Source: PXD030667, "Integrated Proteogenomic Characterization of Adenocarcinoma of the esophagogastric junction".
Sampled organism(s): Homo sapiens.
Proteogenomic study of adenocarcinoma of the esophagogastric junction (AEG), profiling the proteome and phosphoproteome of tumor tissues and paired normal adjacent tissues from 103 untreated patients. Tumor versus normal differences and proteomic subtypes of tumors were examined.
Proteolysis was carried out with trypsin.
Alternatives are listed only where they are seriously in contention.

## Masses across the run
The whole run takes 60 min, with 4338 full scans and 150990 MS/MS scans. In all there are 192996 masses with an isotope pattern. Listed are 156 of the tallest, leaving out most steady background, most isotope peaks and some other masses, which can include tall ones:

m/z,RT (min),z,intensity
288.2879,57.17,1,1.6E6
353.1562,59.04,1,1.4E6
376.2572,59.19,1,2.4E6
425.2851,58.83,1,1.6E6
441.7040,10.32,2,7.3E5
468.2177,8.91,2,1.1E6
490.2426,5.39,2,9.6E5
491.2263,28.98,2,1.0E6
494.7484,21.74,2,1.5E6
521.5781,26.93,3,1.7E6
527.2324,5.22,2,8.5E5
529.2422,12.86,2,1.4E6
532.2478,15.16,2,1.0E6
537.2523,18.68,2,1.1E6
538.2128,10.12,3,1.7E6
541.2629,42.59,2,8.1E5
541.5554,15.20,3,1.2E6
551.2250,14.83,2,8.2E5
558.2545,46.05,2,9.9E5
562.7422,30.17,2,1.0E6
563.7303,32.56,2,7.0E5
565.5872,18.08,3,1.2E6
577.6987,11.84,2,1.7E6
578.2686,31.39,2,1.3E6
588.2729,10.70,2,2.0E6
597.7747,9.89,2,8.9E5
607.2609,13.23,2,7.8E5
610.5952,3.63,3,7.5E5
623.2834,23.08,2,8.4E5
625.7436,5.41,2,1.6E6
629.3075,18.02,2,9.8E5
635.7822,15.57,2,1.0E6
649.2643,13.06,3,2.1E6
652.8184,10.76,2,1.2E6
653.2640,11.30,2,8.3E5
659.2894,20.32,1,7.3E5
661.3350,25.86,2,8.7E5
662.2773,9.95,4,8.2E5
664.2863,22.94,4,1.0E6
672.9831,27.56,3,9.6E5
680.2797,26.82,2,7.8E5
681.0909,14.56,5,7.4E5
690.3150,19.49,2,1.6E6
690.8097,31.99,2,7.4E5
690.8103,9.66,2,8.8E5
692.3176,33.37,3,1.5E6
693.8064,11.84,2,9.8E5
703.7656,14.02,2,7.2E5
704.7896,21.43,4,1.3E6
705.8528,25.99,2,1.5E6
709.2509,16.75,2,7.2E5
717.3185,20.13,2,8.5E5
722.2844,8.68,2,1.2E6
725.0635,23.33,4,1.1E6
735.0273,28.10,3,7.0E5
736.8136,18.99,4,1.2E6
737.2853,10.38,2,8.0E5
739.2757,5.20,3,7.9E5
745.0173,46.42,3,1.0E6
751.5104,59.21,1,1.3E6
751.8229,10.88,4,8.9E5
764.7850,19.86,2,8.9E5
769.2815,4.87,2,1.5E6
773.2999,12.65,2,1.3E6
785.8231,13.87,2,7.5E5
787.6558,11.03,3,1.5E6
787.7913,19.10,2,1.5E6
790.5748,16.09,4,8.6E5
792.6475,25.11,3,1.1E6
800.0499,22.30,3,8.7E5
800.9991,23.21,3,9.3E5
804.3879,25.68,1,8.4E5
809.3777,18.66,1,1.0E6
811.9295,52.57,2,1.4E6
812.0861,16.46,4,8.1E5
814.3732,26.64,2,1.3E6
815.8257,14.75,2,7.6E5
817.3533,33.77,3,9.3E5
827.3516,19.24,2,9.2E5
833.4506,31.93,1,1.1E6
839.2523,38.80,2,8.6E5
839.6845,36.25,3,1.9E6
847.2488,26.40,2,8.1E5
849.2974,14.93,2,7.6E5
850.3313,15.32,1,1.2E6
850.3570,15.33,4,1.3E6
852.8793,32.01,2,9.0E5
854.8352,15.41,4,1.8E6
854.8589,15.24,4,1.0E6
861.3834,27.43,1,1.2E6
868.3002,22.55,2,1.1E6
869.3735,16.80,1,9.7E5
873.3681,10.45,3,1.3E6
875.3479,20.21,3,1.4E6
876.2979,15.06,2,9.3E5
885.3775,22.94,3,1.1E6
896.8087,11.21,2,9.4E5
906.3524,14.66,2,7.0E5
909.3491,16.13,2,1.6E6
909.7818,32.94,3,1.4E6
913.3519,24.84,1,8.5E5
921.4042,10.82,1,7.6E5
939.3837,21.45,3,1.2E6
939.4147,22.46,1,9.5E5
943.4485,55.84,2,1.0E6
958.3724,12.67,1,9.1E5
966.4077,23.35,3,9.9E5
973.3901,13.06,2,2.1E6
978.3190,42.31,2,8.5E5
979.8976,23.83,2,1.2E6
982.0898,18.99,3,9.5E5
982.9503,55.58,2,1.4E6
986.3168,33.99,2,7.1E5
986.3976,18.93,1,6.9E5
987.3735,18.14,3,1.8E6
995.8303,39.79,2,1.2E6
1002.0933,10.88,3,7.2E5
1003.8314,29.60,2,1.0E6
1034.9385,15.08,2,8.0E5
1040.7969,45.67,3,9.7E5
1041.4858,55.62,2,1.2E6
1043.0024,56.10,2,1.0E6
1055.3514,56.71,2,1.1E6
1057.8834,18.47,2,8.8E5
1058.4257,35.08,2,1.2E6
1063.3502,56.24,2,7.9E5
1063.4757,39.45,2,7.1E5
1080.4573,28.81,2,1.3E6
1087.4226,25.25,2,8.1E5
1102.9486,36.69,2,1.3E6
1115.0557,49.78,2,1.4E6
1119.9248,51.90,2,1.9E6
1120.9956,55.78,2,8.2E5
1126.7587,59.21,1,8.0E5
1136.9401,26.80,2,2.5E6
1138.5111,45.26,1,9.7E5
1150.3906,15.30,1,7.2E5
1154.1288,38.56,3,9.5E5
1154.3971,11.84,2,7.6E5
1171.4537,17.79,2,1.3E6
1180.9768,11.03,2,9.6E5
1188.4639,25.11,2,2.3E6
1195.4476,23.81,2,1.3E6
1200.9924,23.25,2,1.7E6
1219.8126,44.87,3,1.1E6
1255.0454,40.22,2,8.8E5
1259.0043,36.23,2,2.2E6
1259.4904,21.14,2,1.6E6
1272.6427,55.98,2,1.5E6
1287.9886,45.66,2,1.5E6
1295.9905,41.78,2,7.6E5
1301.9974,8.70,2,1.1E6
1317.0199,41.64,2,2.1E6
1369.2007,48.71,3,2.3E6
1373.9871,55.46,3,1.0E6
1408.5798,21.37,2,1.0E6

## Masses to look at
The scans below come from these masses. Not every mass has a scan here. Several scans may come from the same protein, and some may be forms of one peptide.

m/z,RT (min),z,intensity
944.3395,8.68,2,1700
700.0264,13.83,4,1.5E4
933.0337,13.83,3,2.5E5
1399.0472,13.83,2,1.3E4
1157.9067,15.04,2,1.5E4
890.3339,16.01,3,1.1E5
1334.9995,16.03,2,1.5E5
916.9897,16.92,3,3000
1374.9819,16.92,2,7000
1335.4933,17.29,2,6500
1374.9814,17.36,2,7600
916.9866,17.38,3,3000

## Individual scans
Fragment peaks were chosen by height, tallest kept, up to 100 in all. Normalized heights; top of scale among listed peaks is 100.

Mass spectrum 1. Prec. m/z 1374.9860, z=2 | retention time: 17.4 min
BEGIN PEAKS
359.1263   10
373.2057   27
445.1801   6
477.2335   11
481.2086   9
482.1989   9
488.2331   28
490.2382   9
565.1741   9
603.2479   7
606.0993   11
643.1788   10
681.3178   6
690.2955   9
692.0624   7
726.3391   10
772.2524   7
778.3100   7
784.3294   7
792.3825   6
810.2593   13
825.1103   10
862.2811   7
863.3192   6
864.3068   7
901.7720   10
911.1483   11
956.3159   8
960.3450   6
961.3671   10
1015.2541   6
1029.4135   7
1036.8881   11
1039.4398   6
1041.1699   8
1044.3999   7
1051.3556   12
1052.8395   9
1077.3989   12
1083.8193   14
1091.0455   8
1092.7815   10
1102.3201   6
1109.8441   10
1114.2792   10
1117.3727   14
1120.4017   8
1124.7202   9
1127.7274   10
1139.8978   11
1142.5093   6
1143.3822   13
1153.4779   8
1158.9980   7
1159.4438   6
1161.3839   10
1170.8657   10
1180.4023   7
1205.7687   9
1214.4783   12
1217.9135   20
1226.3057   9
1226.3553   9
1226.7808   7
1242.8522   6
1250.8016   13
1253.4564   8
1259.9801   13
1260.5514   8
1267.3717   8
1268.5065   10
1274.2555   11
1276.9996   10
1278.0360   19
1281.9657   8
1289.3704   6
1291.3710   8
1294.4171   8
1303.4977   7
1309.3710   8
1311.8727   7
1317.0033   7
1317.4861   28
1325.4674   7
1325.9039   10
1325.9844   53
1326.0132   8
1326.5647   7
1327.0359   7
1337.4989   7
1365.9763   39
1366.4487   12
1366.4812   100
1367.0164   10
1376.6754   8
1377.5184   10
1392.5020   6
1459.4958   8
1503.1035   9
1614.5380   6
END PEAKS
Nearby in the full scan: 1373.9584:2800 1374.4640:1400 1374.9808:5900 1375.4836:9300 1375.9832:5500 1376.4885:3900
Putative peptide: EGQPSPADEKGNDS(ph)DGEGES(ph)DDPEK (prob. 55%); alternatively EGQPS(ph)PADEKGNDSDGEGES(ph)DDPEK (prob. 25%); alternatively EGQPS(ph)PADEKGNDS(ph)DGEGESDDPEK (prob. 10%)
Positional isomers that this scan does not fully resolve.
From: Vacuolar protein sorting-associated protein 4B (VPS4B, O75351)
Assigned peaks for the leading candidate: y3 at 373.2057, b5-18 at 481.2086, y4 at 488.2331, y5 at 603.2479, y8 at 956.3159, y10-98 at 1044.3999, y20-17^2 at 1117.3727, y21-98^2 at 1120.4017, b22-98^2 at 1139.8978, y11-98 at 1159.4438, y22^2 at 1217.9135, y23^2 at 1281.9657, parent-98^2 at 1325.9844, parent-18^2 at 1365.9763, parent-17^2 at 1366.4812

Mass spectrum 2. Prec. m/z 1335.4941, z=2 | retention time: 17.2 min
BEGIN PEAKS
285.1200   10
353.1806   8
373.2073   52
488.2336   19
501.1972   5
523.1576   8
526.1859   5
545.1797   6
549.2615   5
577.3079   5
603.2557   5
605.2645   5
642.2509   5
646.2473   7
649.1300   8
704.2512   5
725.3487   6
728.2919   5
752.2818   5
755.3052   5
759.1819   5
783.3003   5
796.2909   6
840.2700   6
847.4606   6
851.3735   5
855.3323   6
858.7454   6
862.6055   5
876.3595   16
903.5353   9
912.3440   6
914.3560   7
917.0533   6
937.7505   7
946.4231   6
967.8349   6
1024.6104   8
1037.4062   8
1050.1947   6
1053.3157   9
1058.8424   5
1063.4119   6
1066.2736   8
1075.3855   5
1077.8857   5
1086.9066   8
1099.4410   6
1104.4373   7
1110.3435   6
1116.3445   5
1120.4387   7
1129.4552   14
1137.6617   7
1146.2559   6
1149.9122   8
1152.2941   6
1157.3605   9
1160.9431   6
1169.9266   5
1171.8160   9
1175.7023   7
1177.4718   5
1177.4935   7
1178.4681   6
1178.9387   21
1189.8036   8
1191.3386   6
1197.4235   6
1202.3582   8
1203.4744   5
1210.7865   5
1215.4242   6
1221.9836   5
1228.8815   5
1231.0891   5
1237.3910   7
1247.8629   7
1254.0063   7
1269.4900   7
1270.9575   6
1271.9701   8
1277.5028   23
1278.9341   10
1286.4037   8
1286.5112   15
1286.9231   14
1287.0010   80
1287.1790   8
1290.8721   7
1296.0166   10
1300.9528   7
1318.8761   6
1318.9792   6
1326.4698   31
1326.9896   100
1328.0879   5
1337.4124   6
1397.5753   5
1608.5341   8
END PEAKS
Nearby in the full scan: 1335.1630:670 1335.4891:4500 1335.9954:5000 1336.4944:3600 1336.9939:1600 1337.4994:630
Putative peptide: EGQPS(ph)PADEKGN(deam)DSDGEGESDDPEK (prob. 40%); alternatively EGQPSPADEKGNDS(ph)DGEGESDDPEK with an M+1 precursor (prob. 15%); alternatively EGQPS(ph)PADEKGNDSDGEGESDDPEK with an M+1 precursor (prob. 10%)
From: Vacuolar protein sorting-associated protein 4B (VPS4B, O75351), if the peptide is right
Assigned peaks for the leading candidate: y3 at 373.2073, y4 at 488.2336, y5 at 603.2557, b12^2 at 646.2473, b15-17^2 at 796.2909, y8 at 876.3595, y20-18^2 at 1037.4062, y22-98^2 at 1129.4552, y22-17^2 at 1169.9266, y11 at 1177.4718, y11 M+1 at 1178.4681, y24-98^2 at 1221.9836, y24^2 at 1270.9575, parent-98^2 at 1286.5112, parent-18^2 at 1326.4698, parent-17^2 at 1326.9896

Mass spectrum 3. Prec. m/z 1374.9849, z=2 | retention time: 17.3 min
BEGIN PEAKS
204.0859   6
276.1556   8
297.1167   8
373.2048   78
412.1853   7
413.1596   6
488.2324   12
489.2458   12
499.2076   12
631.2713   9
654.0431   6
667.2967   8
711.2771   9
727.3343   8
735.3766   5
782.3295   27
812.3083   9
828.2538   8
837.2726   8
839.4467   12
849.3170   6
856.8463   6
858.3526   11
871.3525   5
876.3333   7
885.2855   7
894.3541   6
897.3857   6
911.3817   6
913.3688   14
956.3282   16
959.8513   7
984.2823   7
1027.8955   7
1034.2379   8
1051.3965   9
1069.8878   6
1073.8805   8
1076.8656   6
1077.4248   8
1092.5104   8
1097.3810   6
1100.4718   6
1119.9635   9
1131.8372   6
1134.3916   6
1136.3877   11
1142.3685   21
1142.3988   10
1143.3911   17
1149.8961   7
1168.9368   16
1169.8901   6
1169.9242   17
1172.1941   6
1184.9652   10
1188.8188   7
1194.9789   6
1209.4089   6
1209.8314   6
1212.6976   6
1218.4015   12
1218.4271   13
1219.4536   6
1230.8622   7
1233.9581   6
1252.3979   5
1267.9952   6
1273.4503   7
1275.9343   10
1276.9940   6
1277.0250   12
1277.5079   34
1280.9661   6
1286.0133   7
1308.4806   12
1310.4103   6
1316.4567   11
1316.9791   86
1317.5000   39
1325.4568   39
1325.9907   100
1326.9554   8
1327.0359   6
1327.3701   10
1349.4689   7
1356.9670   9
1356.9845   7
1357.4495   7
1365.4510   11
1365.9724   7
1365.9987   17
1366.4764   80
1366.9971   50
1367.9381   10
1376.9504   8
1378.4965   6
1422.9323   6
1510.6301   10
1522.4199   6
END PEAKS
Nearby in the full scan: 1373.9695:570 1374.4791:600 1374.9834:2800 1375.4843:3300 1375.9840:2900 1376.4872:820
Putative peptide: EGQPSPADEKGNDS(ph)DGEGES(ph)DDPEK (prob. 99%)
From: Vacuolar protein sorting-associated protein 4B (VPS4B, O75351)
Assigned peaks: y2 at 276.1556, b3-18 at 297.1167, y3 at 373.2048, b4 at 412.1853, y4 at 488.2324, b5 at 499.2076, b7 at 667.2967, b8 at 782.3295, y8-98 at 858.3526, b9-17 at 894.3541, b9 at 911.3817, y8 at 956.3282, b20^2 at 1073.8805, y10 at 1142.3988, y22-98^2 at 1168.9368, y22-17^2 at 1209.4089, y23-17^2 at 1273.4503, parent-98^2 at 1325.9907, parent-18^2 at 1365.9724, parent-17^2 at 1366.4764, y13-17 at 1522.4199

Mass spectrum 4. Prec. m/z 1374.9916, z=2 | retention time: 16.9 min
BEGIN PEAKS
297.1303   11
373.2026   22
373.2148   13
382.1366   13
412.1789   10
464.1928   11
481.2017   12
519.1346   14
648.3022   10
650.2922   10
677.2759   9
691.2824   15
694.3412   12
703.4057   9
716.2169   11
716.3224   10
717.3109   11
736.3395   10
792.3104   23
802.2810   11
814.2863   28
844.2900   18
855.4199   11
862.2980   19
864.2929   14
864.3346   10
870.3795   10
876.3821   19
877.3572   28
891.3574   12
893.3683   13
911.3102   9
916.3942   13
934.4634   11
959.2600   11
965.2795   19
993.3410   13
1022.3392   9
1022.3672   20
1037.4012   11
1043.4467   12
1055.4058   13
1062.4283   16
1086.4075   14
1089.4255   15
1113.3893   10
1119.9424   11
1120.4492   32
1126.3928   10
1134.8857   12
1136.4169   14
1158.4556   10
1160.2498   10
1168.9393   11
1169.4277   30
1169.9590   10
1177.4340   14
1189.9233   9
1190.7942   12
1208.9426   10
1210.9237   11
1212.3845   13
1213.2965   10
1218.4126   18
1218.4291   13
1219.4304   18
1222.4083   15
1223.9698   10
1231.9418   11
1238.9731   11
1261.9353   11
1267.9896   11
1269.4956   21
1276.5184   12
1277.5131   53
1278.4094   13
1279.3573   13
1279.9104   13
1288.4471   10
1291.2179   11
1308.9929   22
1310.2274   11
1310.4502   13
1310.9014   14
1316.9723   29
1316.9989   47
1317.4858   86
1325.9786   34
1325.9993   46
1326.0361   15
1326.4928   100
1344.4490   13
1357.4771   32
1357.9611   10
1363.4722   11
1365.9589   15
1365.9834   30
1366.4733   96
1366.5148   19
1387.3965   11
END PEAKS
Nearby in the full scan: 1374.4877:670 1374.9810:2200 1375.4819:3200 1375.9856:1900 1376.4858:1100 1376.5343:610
Putative peptide: EGQPS(ph)PADEKGNDS(ph)DGEGESDDPEK (prob. 85%)
From: Vacuolar protein sorting-associated protein 4B (VPS4B, O75351)
Assigned peaks: y3 at 373.2026, b4 at 412.1789, b5-98 at 481.2017, b15^2 at 844.2900, b8 at 862.2980, b16-17^2 at 864.2929, b9-98 at 893.3683, y18-17^2 at 993.3410, y10 at 1062.4283, b11-18 at 1158.4556, y22-98^2 at 1168.9393, y11 at 1177.4340, y22-18^2 at 1208.9426, y24^2 at 1310.4502, parent-98^2 at 1325.9993, parent-98^2 M+1 at 1326.4928, y12 at 1344.4490, parent-18^2 at 1365.9834, parent-17^2 at 1366.4733

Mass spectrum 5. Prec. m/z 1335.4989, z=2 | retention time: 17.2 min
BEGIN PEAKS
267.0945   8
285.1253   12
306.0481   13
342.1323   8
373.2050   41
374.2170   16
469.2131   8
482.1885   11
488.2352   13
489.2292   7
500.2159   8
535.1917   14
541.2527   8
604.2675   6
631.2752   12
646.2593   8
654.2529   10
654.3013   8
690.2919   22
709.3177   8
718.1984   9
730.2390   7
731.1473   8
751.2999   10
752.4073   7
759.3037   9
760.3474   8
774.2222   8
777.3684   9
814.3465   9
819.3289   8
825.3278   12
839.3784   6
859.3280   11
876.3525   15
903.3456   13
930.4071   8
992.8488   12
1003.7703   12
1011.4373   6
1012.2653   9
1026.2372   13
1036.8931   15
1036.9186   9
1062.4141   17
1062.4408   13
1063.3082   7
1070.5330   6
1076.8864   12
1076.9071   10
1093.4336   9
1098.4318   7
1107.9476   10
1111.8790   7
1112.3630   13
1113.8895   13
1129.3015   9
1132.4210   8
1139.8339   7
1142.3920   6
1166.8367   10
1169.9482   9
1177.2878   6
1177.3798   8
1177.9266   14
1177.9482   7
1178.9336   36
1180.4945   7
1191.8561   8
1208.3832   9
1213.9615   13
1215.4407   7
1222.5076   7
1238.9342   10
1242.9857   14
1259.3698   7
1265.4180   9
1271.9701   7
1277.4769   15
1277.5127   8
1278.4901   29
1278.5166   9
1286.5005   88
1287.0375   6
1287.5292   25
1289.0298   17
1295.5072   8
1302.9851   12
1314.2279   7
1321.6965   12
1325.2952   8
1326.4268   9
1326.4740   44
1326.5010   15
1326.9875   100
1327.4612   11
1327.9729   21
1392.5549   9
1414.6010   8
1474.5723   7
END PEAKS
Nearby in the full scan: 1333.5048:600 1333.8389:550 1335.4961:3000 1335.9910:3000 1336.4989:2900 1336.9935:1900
Putative peptide: EGQPSPADEKGNDS(ph)DGEGESDDPEK with an M+1 precursor (prob. 70%); alternatively EGQ(deam)PS(ph)PADEKGNDSDGEGESDDPEK (prob. 10%); alternatively EGQPS(ph)PADEKGNDSDGEGESDDPEK with an M+1 precursor (prob. 10%)
From: Vacuolar protein sorting-associated protein 4B (VPS4B, O75351)
Assigned peaks for the leading candidate: y3 at 373.2050, b5-17 at 482.1885, y4 at 488.2352, y6 at 690.2919, y13^2 at 730.2390, y7 at 819.3289, y8-17 at 859.3280, y8 at 876.3525, y18-18^2 at 992.8488, y20-98^2 at 1036.9186, y10 at 1062.4141, y20-18^2 at 1076.8864, y22^2 at 1177.9482, y12-18 at 1326.4268, parent-17^2 at 1326.5010

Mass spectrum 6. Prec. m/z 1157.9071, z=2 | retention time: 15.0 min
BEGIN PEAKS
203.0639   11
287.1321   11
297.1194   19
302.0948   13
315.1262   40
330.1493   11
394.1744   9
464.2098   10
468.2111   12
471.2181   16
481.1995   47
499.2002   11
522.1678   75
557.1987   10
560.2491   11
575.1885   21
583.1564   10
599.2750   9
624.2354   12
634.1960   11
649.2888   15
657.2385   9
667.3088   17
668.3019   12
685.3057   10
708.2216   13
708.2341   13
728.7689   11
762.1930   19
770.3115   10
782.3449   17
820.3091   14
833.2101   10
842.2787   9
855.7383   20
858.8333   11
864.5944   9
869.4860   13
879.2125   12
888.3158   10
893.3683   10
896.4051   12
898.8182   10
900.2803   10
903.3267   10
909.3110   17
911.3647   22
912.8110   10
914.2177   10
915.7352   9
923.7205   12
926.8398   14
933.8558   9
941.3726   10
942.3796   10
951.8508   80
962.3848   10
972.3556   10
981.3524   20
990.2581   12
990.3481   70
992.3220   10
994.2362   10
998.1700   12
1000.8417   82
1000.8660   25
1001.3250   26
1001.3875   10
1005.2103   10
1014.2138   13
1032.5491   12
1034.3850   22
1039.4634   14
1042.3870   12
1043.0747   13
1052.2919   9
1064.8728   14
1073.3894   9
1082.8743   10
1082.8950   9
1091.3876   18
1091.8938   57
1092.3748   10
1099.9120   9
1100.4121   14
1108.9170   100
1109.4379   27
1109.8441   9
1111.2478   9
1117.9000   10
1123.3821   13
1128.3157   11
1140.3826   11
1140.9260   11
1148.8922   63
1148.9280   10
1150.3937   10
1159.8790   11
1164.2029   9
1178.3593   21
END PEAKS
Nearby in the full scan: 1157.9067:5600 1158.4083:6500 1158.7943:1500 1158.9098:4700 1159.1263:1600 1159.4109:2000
Relative to scan 3, the neutral mass is about 434.16 Da lighter. Recurring here: scan 3's b7, b8 and b9. Shifted by that mass: that scan's y8 to 522.1678 (y5 here), y10 to 708.2341 (y7 here).
Putative peptide: EGQPSPADEKGNDS(ph)DGEGESDD (prob. 95%)
From: Vacuolar protein sorting-associated protein 4B (VPS4B, O75351)
Assigned peaks: internal-SD at 203.0639, a3 at 287.1321, b3-18 at 297.1194, internal-DGE at 302.0948, b3 at 315.1262, b4-18 at 394.1744, internal-PSPAD at 468.2111, b5-18 at 481.1995, y5 at 522.1678, b7-18 at 649.2888, b7 at 667.3088, y7 at 708.2341, b8 at 782.3449, b17-18^2 at 888.3158, b9-18 at 893.3683, y17-17^2 at 900.2803, y18-98^2 at 903.3267, b9 at 911.3647, b19-98^2 at 941.3726, y19-98^2 at 951.8508, b19-18^2 at 981.3524, y9 at 990.2581, b19^2 at 990.3481, y19-17^2 at 992.3220, y19^2 at 1000.8417, b10 at 1039.4634, b21-98^2 at 1042.3870, y20^2 at 1064.8728, b21-17^2 at 1082.8743, b21^2 at 1091.3876, parent-98^2 at 1108.9170, parent-18^2 at 1148.8922, y12-98 at 1178.3593

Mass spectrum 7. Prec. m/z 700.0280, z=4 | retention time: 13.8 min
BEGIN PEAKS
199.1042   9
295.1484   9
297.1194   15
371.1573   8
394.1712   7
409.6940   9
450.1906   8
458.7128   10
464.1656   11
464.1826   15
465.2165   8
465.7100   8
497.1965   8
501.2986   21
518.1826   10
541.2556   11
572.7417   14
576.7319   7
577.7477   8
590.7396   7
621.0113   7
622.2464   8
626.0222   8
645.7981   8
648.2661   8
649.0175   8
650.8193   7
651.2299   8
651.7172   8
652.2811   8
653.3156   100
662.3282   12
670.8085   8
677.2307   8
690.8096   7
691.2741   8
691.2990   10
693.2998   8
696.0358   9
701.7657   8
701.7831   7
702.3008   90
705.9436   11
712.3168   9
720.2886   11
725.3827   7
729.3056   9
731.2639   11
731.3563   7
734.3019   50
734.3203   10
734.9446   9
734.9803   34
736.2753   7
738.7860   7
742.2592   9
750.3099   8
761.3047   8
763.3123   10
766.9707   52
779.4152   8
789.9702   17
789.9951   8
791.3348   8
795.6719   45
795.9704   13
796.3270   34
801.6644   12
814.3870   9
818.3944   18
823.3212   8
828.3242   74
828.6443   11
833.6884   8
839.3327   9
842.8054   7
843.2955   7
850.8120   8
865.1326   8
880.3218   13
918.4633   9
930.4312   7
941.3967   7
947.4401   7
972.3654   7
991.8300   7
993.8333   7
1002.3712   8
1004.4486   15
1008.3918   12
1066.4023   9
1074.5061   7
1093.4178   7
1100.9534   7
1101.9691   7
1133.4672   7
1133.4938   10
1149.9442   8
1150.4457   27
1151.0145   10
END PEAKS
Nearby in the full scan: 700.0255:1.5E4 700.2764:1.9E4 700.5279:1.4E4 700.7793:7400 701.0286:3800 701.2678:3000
Putative peptide: EGQPSPADEKGNDS(ph)DGEGESDDPEKK (prob. 65%); alternatively EGQPS(ph)PADEKGNDSDGEGESDDPEKK (prob. 20%)
Positional isomers that this scan does not fully resolve.
From: Vacuolar protein sorting-associated protein 4B (VPS4B, O75351)
Assigned peaks for the leading candidate: b3-18 at 297.1194, internal-SPAD at 371.1573, b4-18 at 394.1712, y7^2 at 409.6940, y8-18^2 at 465.2165, y8-17^2 at 465.7100, y4 at 501.2986, y6 at 731.3563, y21^3 at 766.9707, y22^3 at 795.9704, y7 at 818.3944, y23^3 at 828.3242, y15-17^2 at 842.8054, y8 at 947.4401, y9 at 1004.4486, y18^2 at 1008.3918, y21-98^2 at 1100.9534, y10 at 1133.4938, y21^2 at 1149.9442

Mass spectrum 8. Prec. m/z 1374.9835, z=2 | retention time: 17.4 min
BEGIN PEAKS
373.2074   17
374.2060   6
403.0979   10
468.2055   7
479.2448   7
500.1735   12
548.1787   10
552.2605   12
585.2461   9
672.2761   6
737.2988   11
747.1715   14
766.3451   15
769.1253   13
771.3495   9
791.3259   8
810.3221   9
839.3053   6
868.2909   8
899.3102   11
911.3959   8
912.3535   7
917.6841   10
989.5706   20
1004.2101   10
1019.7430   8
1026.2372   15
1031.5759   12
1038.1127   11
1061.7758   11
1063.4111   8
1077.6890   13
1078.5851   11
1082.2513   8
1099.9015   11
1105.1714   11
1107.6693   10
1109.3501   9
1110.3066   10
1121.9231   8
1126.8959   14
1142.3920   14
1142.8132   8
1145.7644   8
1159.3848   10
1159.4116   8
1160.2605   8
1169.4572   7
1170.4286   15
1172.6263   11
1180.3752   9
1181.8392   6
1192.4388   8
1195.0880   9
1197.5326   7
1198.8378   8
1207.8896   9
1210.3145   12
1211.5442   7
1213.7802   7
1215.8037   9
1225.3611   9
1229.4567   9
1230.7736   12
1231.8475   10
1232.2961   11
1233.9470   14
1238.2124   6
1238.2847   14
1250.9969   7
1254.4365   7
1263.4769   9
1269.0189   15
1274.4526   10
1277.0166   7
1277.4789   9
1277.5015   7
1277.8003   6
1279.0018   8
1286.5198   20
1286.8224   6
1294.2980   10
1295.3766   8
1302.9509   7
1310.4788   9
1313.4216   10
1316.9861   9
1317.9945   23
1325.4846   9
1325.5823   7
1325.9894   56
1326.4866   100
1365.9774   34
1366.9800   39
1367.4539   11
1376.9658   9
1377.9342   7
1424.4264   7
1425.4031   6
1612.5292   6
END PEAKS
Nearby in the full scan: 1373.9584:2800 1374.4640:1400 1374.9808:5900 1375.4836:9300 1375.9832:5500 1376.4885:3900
The same precursor as scan 3 and at about the same time. The peaks in common include that scan's b9, y3 and y10.
Putative peptide: EGQPSPADEKGNDS(ph)DGEGES(ph)DDPEK (prob. 90%)
From: Vacuolar protein sorting-associated protein 4B (VPS4B, O75351)
Assigned peaks: y3 at 373.2074, y5-18 at 585.2461, y6-98 at 672.2761, y7 at 899.3102, b9 at 911.3959, y10 at 1142.3920, b22-17^2 at 1180.3752, y24^2 at 1310.4788, b13 at 1325.5823, parent-98^2 at 1325.9894, parent-98^2 M+1 at 1326.4866, parent-18^2 at 1365.9774, y12 at 1424.4264, y15-98 at 1612.5292

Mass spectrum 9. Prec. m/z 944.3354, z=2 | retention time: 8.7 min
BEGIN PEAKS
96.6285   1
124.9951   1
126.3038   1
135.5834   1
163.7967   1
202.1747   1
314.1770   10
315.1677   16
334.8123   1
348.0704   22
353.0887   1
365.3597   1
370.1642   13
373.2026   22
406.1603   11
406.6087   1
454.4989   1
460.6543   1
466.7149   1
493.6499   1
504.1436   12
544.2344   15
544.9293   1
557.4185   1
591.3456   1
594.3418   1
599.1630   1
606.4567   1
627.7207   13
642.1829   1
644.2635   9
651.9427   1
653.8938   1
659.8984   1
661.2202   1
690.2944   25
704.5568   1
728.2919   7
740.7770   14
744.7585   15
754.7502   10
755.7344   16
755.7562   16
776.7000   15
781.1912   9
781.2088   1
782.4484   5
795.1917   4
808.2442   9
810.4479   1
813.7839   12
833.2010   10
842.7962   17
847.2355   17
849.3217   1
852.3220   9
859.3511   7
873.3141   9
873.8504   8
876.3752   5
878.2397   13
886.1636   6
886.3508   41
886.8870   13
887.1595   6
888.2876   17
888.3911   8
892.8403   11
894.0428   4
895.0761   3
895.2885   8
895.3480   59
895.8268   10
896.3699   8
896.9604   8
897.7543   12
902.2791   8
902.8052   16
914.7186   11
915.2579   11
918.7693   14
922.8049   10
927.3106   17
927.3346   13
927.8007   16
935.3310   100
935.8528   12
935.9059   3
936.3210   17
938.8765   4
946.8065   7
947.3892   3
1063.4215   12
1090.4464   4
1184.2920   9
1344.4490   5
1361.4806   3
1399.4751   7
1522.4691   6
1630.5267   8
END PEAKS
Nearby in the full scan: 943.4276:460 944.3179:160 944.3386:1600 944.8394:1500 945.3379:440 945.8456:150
Putative peptide: EKGNDS(ph)DGEGESDDPEK (prob. 95%)
From: Vacuolar protein sorting-associated protein 4B (VPS4B, O75351)
Assigned peaks: b3 at 315.1677, y3 at 373.2026, b5 at 544.2344, y6 at 690.2944, b7-98 at 728.2919, b7-18 at 808.2442, y8 at 876.3752, parent-98^2 at 895.3480, parent-18^2 at 935.3310, y12 at 1344.4490, y13-98 at 1361.4806, y15 at 1630.5267

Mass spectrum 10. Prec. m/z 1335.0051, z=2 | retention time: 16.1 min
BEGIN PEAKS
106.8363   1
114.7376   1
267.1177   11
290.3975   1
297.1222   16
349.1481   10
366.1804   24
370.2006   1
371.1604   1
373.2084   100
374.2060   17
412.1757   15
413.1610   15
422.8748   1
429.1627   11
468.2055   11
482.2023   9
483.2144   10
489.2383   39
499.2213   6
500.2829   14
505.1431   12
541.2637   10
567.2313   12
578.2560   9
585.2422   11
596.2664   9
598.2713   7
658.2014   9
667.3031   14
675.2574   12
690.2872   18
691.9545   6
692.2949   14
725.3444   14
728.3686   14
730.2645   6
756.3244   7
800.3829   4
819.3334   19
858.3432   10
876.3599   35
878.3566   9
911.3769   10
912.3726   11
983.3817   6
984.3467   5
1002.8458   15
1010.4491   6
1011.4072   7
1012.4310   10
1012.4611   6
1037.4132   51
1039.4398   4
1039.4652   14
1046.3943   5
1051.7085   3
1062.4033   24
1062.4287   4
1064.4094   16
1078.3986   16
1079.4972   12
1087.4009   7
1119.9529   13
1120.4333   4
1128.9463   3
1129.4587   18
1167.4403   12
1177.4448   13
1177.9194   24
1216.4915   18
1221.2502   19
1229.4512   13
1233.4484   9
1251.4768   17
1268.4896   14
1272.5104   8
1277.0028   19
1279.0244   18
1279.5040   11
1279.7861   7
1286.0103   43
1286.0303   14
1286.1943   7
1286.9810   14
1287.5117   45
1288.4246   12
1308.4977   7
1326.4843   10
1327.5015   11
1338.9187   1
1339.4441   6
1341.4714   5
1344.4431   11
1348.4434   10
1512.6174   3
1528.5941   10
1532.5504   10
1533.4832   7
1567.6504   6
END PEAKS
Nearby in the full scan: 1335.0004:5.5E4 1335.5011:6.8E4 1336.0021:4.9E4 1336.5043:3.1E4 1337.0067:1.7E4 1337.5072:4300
Compared with scan 8, the neutral mass is about 79.96 Da lighter. Recurring here: scan 8's b9 and y3. Moved by the same mass: that scan's y10 to 1062.4287, y12 to 1344.4431.
Putative peptide: EGQPSPADEKGNDS(ph)DGEGESDDPEK (prob. 99%)
From: Vacuolar protein sorting-associated protein 4B (VPS4B, O75351)
Assigned peaks: b3-18 at 297.1222, y3 at 373.2084, b4 at 412.1757, internal-PSPAD at 468.2055, b5 at 499.2213, internal-PADEK at 541.2637, b6-18 at 578.2560, y5-18 at 585.2422, b6 at 596.2664, b7 at 667.3031, y6 at 690.2872, y7 at 819.3334, y8-18 at 858.3432, y8 at 876.3599, b9 at 911.3769, b9 M+1 at 912.3726, b10 at 1039.4652, y10 at 1062.4287, y21-18^2 at 1120.4333, y22-98^2 at 1128.9463, y11 at 1177.4448, y22^2 at 1177.9194, y23-17^2 at 1233.4484, parent-98^2 at 1286.0103, parent-17^2 at 1326.4843, y12 at 1344.4431, y15-98 at 1532.5504

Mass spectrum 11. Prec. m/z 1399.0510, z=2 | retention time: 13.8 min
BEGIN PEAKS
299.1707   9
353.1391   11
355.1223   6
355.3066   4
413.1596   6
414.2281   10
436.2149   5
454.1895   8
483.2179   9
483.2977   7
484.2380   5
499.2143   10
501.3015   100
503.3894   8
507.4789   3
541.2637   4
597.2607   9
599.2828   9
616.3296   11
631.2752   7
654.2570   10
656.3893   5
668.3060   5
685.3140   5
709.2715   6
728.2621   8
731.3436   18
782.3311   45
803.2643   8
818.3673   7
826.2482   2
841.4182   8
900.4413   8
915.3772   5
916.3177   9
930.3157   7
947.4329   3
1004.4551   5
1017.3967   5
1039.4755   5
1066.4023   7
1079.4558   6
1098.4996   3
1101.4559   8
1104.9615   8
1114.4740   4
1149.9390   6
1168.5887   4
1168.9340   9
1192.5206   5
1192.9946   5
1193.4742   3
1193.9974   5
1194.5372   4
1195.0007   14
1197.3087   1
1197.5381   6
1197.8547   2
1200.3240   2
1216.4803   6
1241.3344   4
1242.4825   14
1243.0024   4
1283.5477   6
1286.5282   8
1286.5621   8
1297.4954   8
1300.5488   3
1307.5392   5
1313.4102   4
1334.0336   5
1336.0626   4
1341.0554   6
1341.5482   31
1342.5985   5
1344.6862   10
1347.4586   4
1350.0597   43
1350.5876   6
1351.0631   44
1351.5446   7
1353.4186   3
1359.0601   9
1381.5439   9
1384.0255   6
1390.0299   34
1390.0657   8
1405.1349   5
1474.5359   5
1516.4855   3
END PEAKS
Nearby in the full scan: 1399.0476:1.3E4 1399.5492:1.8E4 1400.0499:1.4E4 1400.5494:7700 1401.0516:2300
Compared with scan 3, the neutral mass is about 48.13 Da heavier. Shared peaks include scan 3's b5 and b8. Moved by the same mass: scan 3's y8 to 1004.4551 (y9 here).
Putative peptide: EGQPSPADEKGNDS(ph)DGEGESDDPEKK (prob. 90%)
From: Vacuolar protein sorting-associated protein 4B (VPS4B, O75351)
Assigned peaks: y4-18 at 483.2977, b5 at 499.2143, y4 at 501.3015, internal-PADEK at 541.2637, y5 at 616.3296, y13-17^2 at 728.2621, b8 at 782.3311, y8 at 947.4329, y9 at 1004.4551, b10 at 1039.4755, b11-17 at 1079.4558, y21^2 at 1149.9390, b12-18 at 1192.5206, y23-98^2 at 1192.9946, y22^2 at 1193.4742, y24-17^2 at 1297.4954, b13-18 at 1307.5392, parent-98^2 at 1350.0597, parent-18^2 at 1390.0299, b14-18 at 1474.5359

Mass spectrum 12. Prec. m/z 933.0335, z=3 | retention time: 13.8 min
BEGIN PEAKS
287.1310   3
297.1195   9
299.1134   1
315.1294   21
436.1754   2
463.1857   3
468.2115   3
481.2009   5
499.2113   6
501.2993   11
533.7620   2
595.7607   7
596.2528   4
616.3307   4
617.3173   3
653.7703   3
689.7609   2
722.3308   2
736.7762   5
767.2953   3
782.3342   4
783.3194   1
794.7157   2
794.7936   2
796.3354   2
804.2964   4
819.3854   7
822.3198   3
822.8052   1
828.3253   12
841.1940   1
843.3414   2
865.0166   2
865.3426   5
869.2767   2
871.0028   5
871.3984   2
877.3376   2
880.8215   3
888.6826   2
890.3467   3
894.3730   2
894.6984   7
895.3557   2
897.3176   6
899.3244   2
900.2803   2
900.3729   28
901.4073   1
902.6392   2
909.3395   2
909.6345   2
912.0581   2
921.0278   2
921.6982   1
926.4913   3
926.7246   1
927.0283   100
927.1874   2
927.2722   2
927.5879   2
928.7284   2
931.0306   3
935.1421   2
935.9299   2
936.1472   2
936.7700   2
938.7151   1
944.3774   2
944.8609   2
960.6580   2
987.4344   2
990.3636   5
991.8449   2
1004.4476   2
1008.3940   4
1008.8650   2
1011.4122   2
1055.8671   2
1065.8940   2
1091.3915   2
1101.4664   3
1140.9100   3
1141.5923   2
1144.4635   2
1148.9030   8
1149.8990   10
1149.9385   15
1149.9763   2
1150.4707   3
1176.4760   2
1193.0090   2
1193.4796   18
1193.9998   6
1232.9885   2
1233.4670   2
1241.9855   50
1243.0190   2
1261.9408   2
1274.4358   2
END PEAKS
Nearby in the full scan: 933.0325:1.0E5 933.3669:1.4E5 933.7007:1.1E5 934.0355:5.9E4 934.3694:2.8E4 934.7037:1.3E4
The same neutral mass as scan 11, in a different charge state and at about the same time. The peaks in common include scan 11's b5, b8, y4, y5, y9, y21^2 and y22^2.
Putative peptide: EGQPSPADEKGNDS(ph)DGEGESDDPEKK (prob. 90%)
From: Vacuolar protein sorting-associated protein 4B (VPS4B, O75351)
Assigned peaks: a3 at 287.1310, b3-18 at 297.1195, b3 at 315.1294, internal-PSPAD at 468.2115, b5-18 at 481.2009, b5 at 499.2113, y4 at 501.2993, y11^2 at 595.7607, y5 at 616.3307, y13^2 at 736.7762, b8 at 782.3342, b15^2 at 804.2964, y23^3 at 828.3253, b17^2 at 897.3176, parent-98^3 at 900.3729, parent-18^3 at 927.0283, y9-17 at 987.4344, b19^2 at 990.3636, y9 at 1004.4476, y18^2 at 1008.3940, y19^2 at 1065.8940, b21^2 at 1091.3915, y22-98^2 at 1144.4635, b22^2 at 1148.9030, y21^2 at 1149.9385, y23-98^2 at 1193.0090, y22^2 at 1193.4796, y23-18^2 at 1232.9885, y23-17^2 at 1233.4670, y23^2 at 1241.9855, b24^2 at 1261.9408

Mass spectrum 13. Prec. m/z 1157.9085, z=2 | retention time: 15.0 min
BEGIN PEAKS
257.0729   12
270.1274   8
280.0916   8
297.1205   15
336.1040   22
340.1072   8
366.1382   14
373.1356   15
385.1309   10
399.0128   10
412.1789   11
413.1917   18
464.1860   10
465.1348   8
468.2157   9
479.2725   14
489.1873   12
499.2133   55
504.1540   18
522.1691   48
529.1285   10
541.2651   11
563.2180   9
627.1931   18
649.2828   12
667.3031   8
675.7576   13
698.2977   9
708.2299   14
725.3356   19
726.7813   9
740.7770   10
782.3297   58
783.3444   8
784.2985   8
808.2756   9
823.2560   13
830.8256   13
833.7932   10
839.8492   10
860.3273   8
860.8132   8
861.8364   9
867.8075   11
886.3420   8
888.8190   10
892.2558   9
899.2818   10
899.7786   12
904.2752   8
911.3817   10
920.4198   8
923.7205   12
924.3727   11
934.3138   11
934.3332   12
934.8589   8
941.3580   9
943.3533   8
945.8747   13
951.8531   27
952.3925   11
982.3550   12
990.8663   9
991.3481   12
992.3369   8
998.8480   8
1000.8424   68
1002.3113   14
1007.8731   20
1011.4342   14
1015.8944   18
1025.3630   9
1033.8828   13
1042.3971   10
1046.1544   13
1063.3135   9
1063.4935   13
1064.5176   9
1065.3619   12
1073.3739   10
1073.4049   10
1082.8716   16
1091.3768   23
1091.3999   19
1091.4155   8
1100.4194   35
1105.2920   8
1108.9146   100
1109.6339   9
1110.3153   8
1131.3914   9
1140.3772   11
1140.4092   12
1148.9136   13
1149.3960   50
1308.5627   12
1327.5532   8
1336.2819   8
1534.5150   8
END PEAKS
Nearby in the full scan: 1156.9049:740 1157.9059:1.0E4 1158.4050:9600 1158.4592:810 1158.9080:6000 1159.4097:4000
The same precursor as scan 6 and at about the same time. The peaks in common include scan 6's b7, b8, b9, b21^2, y5, y7 and y19^2.
Putative peptide: EGQPSPADEKGNDS(ph)DGEGESDD (prob. 95%)
From: Vacuolar protein sorting-associated protein 4B (VPS4B, O75351)
Assigned peaks: b3-18 at 297.1205, y3 at 336.1040, internal-GEGE at 373.1356, b4 at 412.1789, b5 at 499.2133, y5-18 at 504.1540, y5 at 522.1691, b7-18 at 649.2828, b7 at 667.3031, y7 at 708.2299, b8 at 782.3297, y8 at 823.2560, b17-17^2 at 888.8190, b9 at 911.3817, b19-98^2 at 941.3580, y19-98^2 at 951.8531, y19-17^2 at 992.3369, y19^2 at 1000.8424, y20-98^2 at 1015.8944, b20-17^2 at 1025.3630, b20^2 at 1033.8828, b21-98^2 at 1042.3971, b21-17^2 at 1082.8716, b21^2 at 1091.3999, y10 at 1105.2920, parent-98^2 at 1108.9146, parent-18^2 at 1148.9136, parent-17^2 at 1149.3960

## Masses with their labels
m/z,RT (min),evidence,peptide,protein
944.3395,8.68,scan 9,EKGNDS(ph)DGEGESDDPEK,VPS4B
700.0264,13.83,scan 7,EGQPSPADEKGNDS(ph)DGEGESDDPEKK (site uncertain),VPS4B
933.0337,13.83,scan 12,EGQPSPADEKGNDS(ph)DGEGESDDPEKK,VPS4B
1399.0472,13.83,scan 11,EGQPSPADEKGNDS(ph)DGEGESDDPEKK,VPS4B
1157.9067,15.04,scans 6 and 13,EGQPSPADEKGNDS(ph)DGEGESDD,VPS4B
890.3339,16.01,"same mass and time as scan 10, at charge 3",EGQPSPADEKGNDS(ph)DGEGESDDPEK,VPS4B
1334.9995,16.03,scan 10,EGQPSPADEKGNDS(ph)DGEGESDDPEK,VPS4B
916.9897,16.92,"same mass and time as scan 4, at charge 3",EGQPS(ph)PADEKGNDS(ph)DGEGESDDPEK,VPS4B
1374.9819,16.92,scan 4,EGQPS(ph)PADEKGNDS(ph)DGEGESDDPEK,VPS4B
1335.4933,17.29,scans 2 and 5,EGQPSPADEKGNDS(ph)DGEGESDDPEK with an M+1 precursor (modification uncertain),VPS4B
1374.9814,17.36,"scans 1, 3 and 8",EGQPSPADEKGNDS(ph)DGEGES(ph)DDPEK,VPS4B
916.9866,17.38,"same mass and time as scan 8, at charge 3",EGQPSPADEKGNDS(ph)DGEGES(ph)DDPEK,VPS4B

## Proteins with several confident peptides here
- Scans 1, 3, 4, 5, 6, 7, 8, 9, 10, 11, 12 and 13: 4 peptides of Vacuolar protein sorting-associated protein 4B (VPS4B, O75351). These scans cover residues 89-114 of its 444 residues. Scan 2 may belong here too.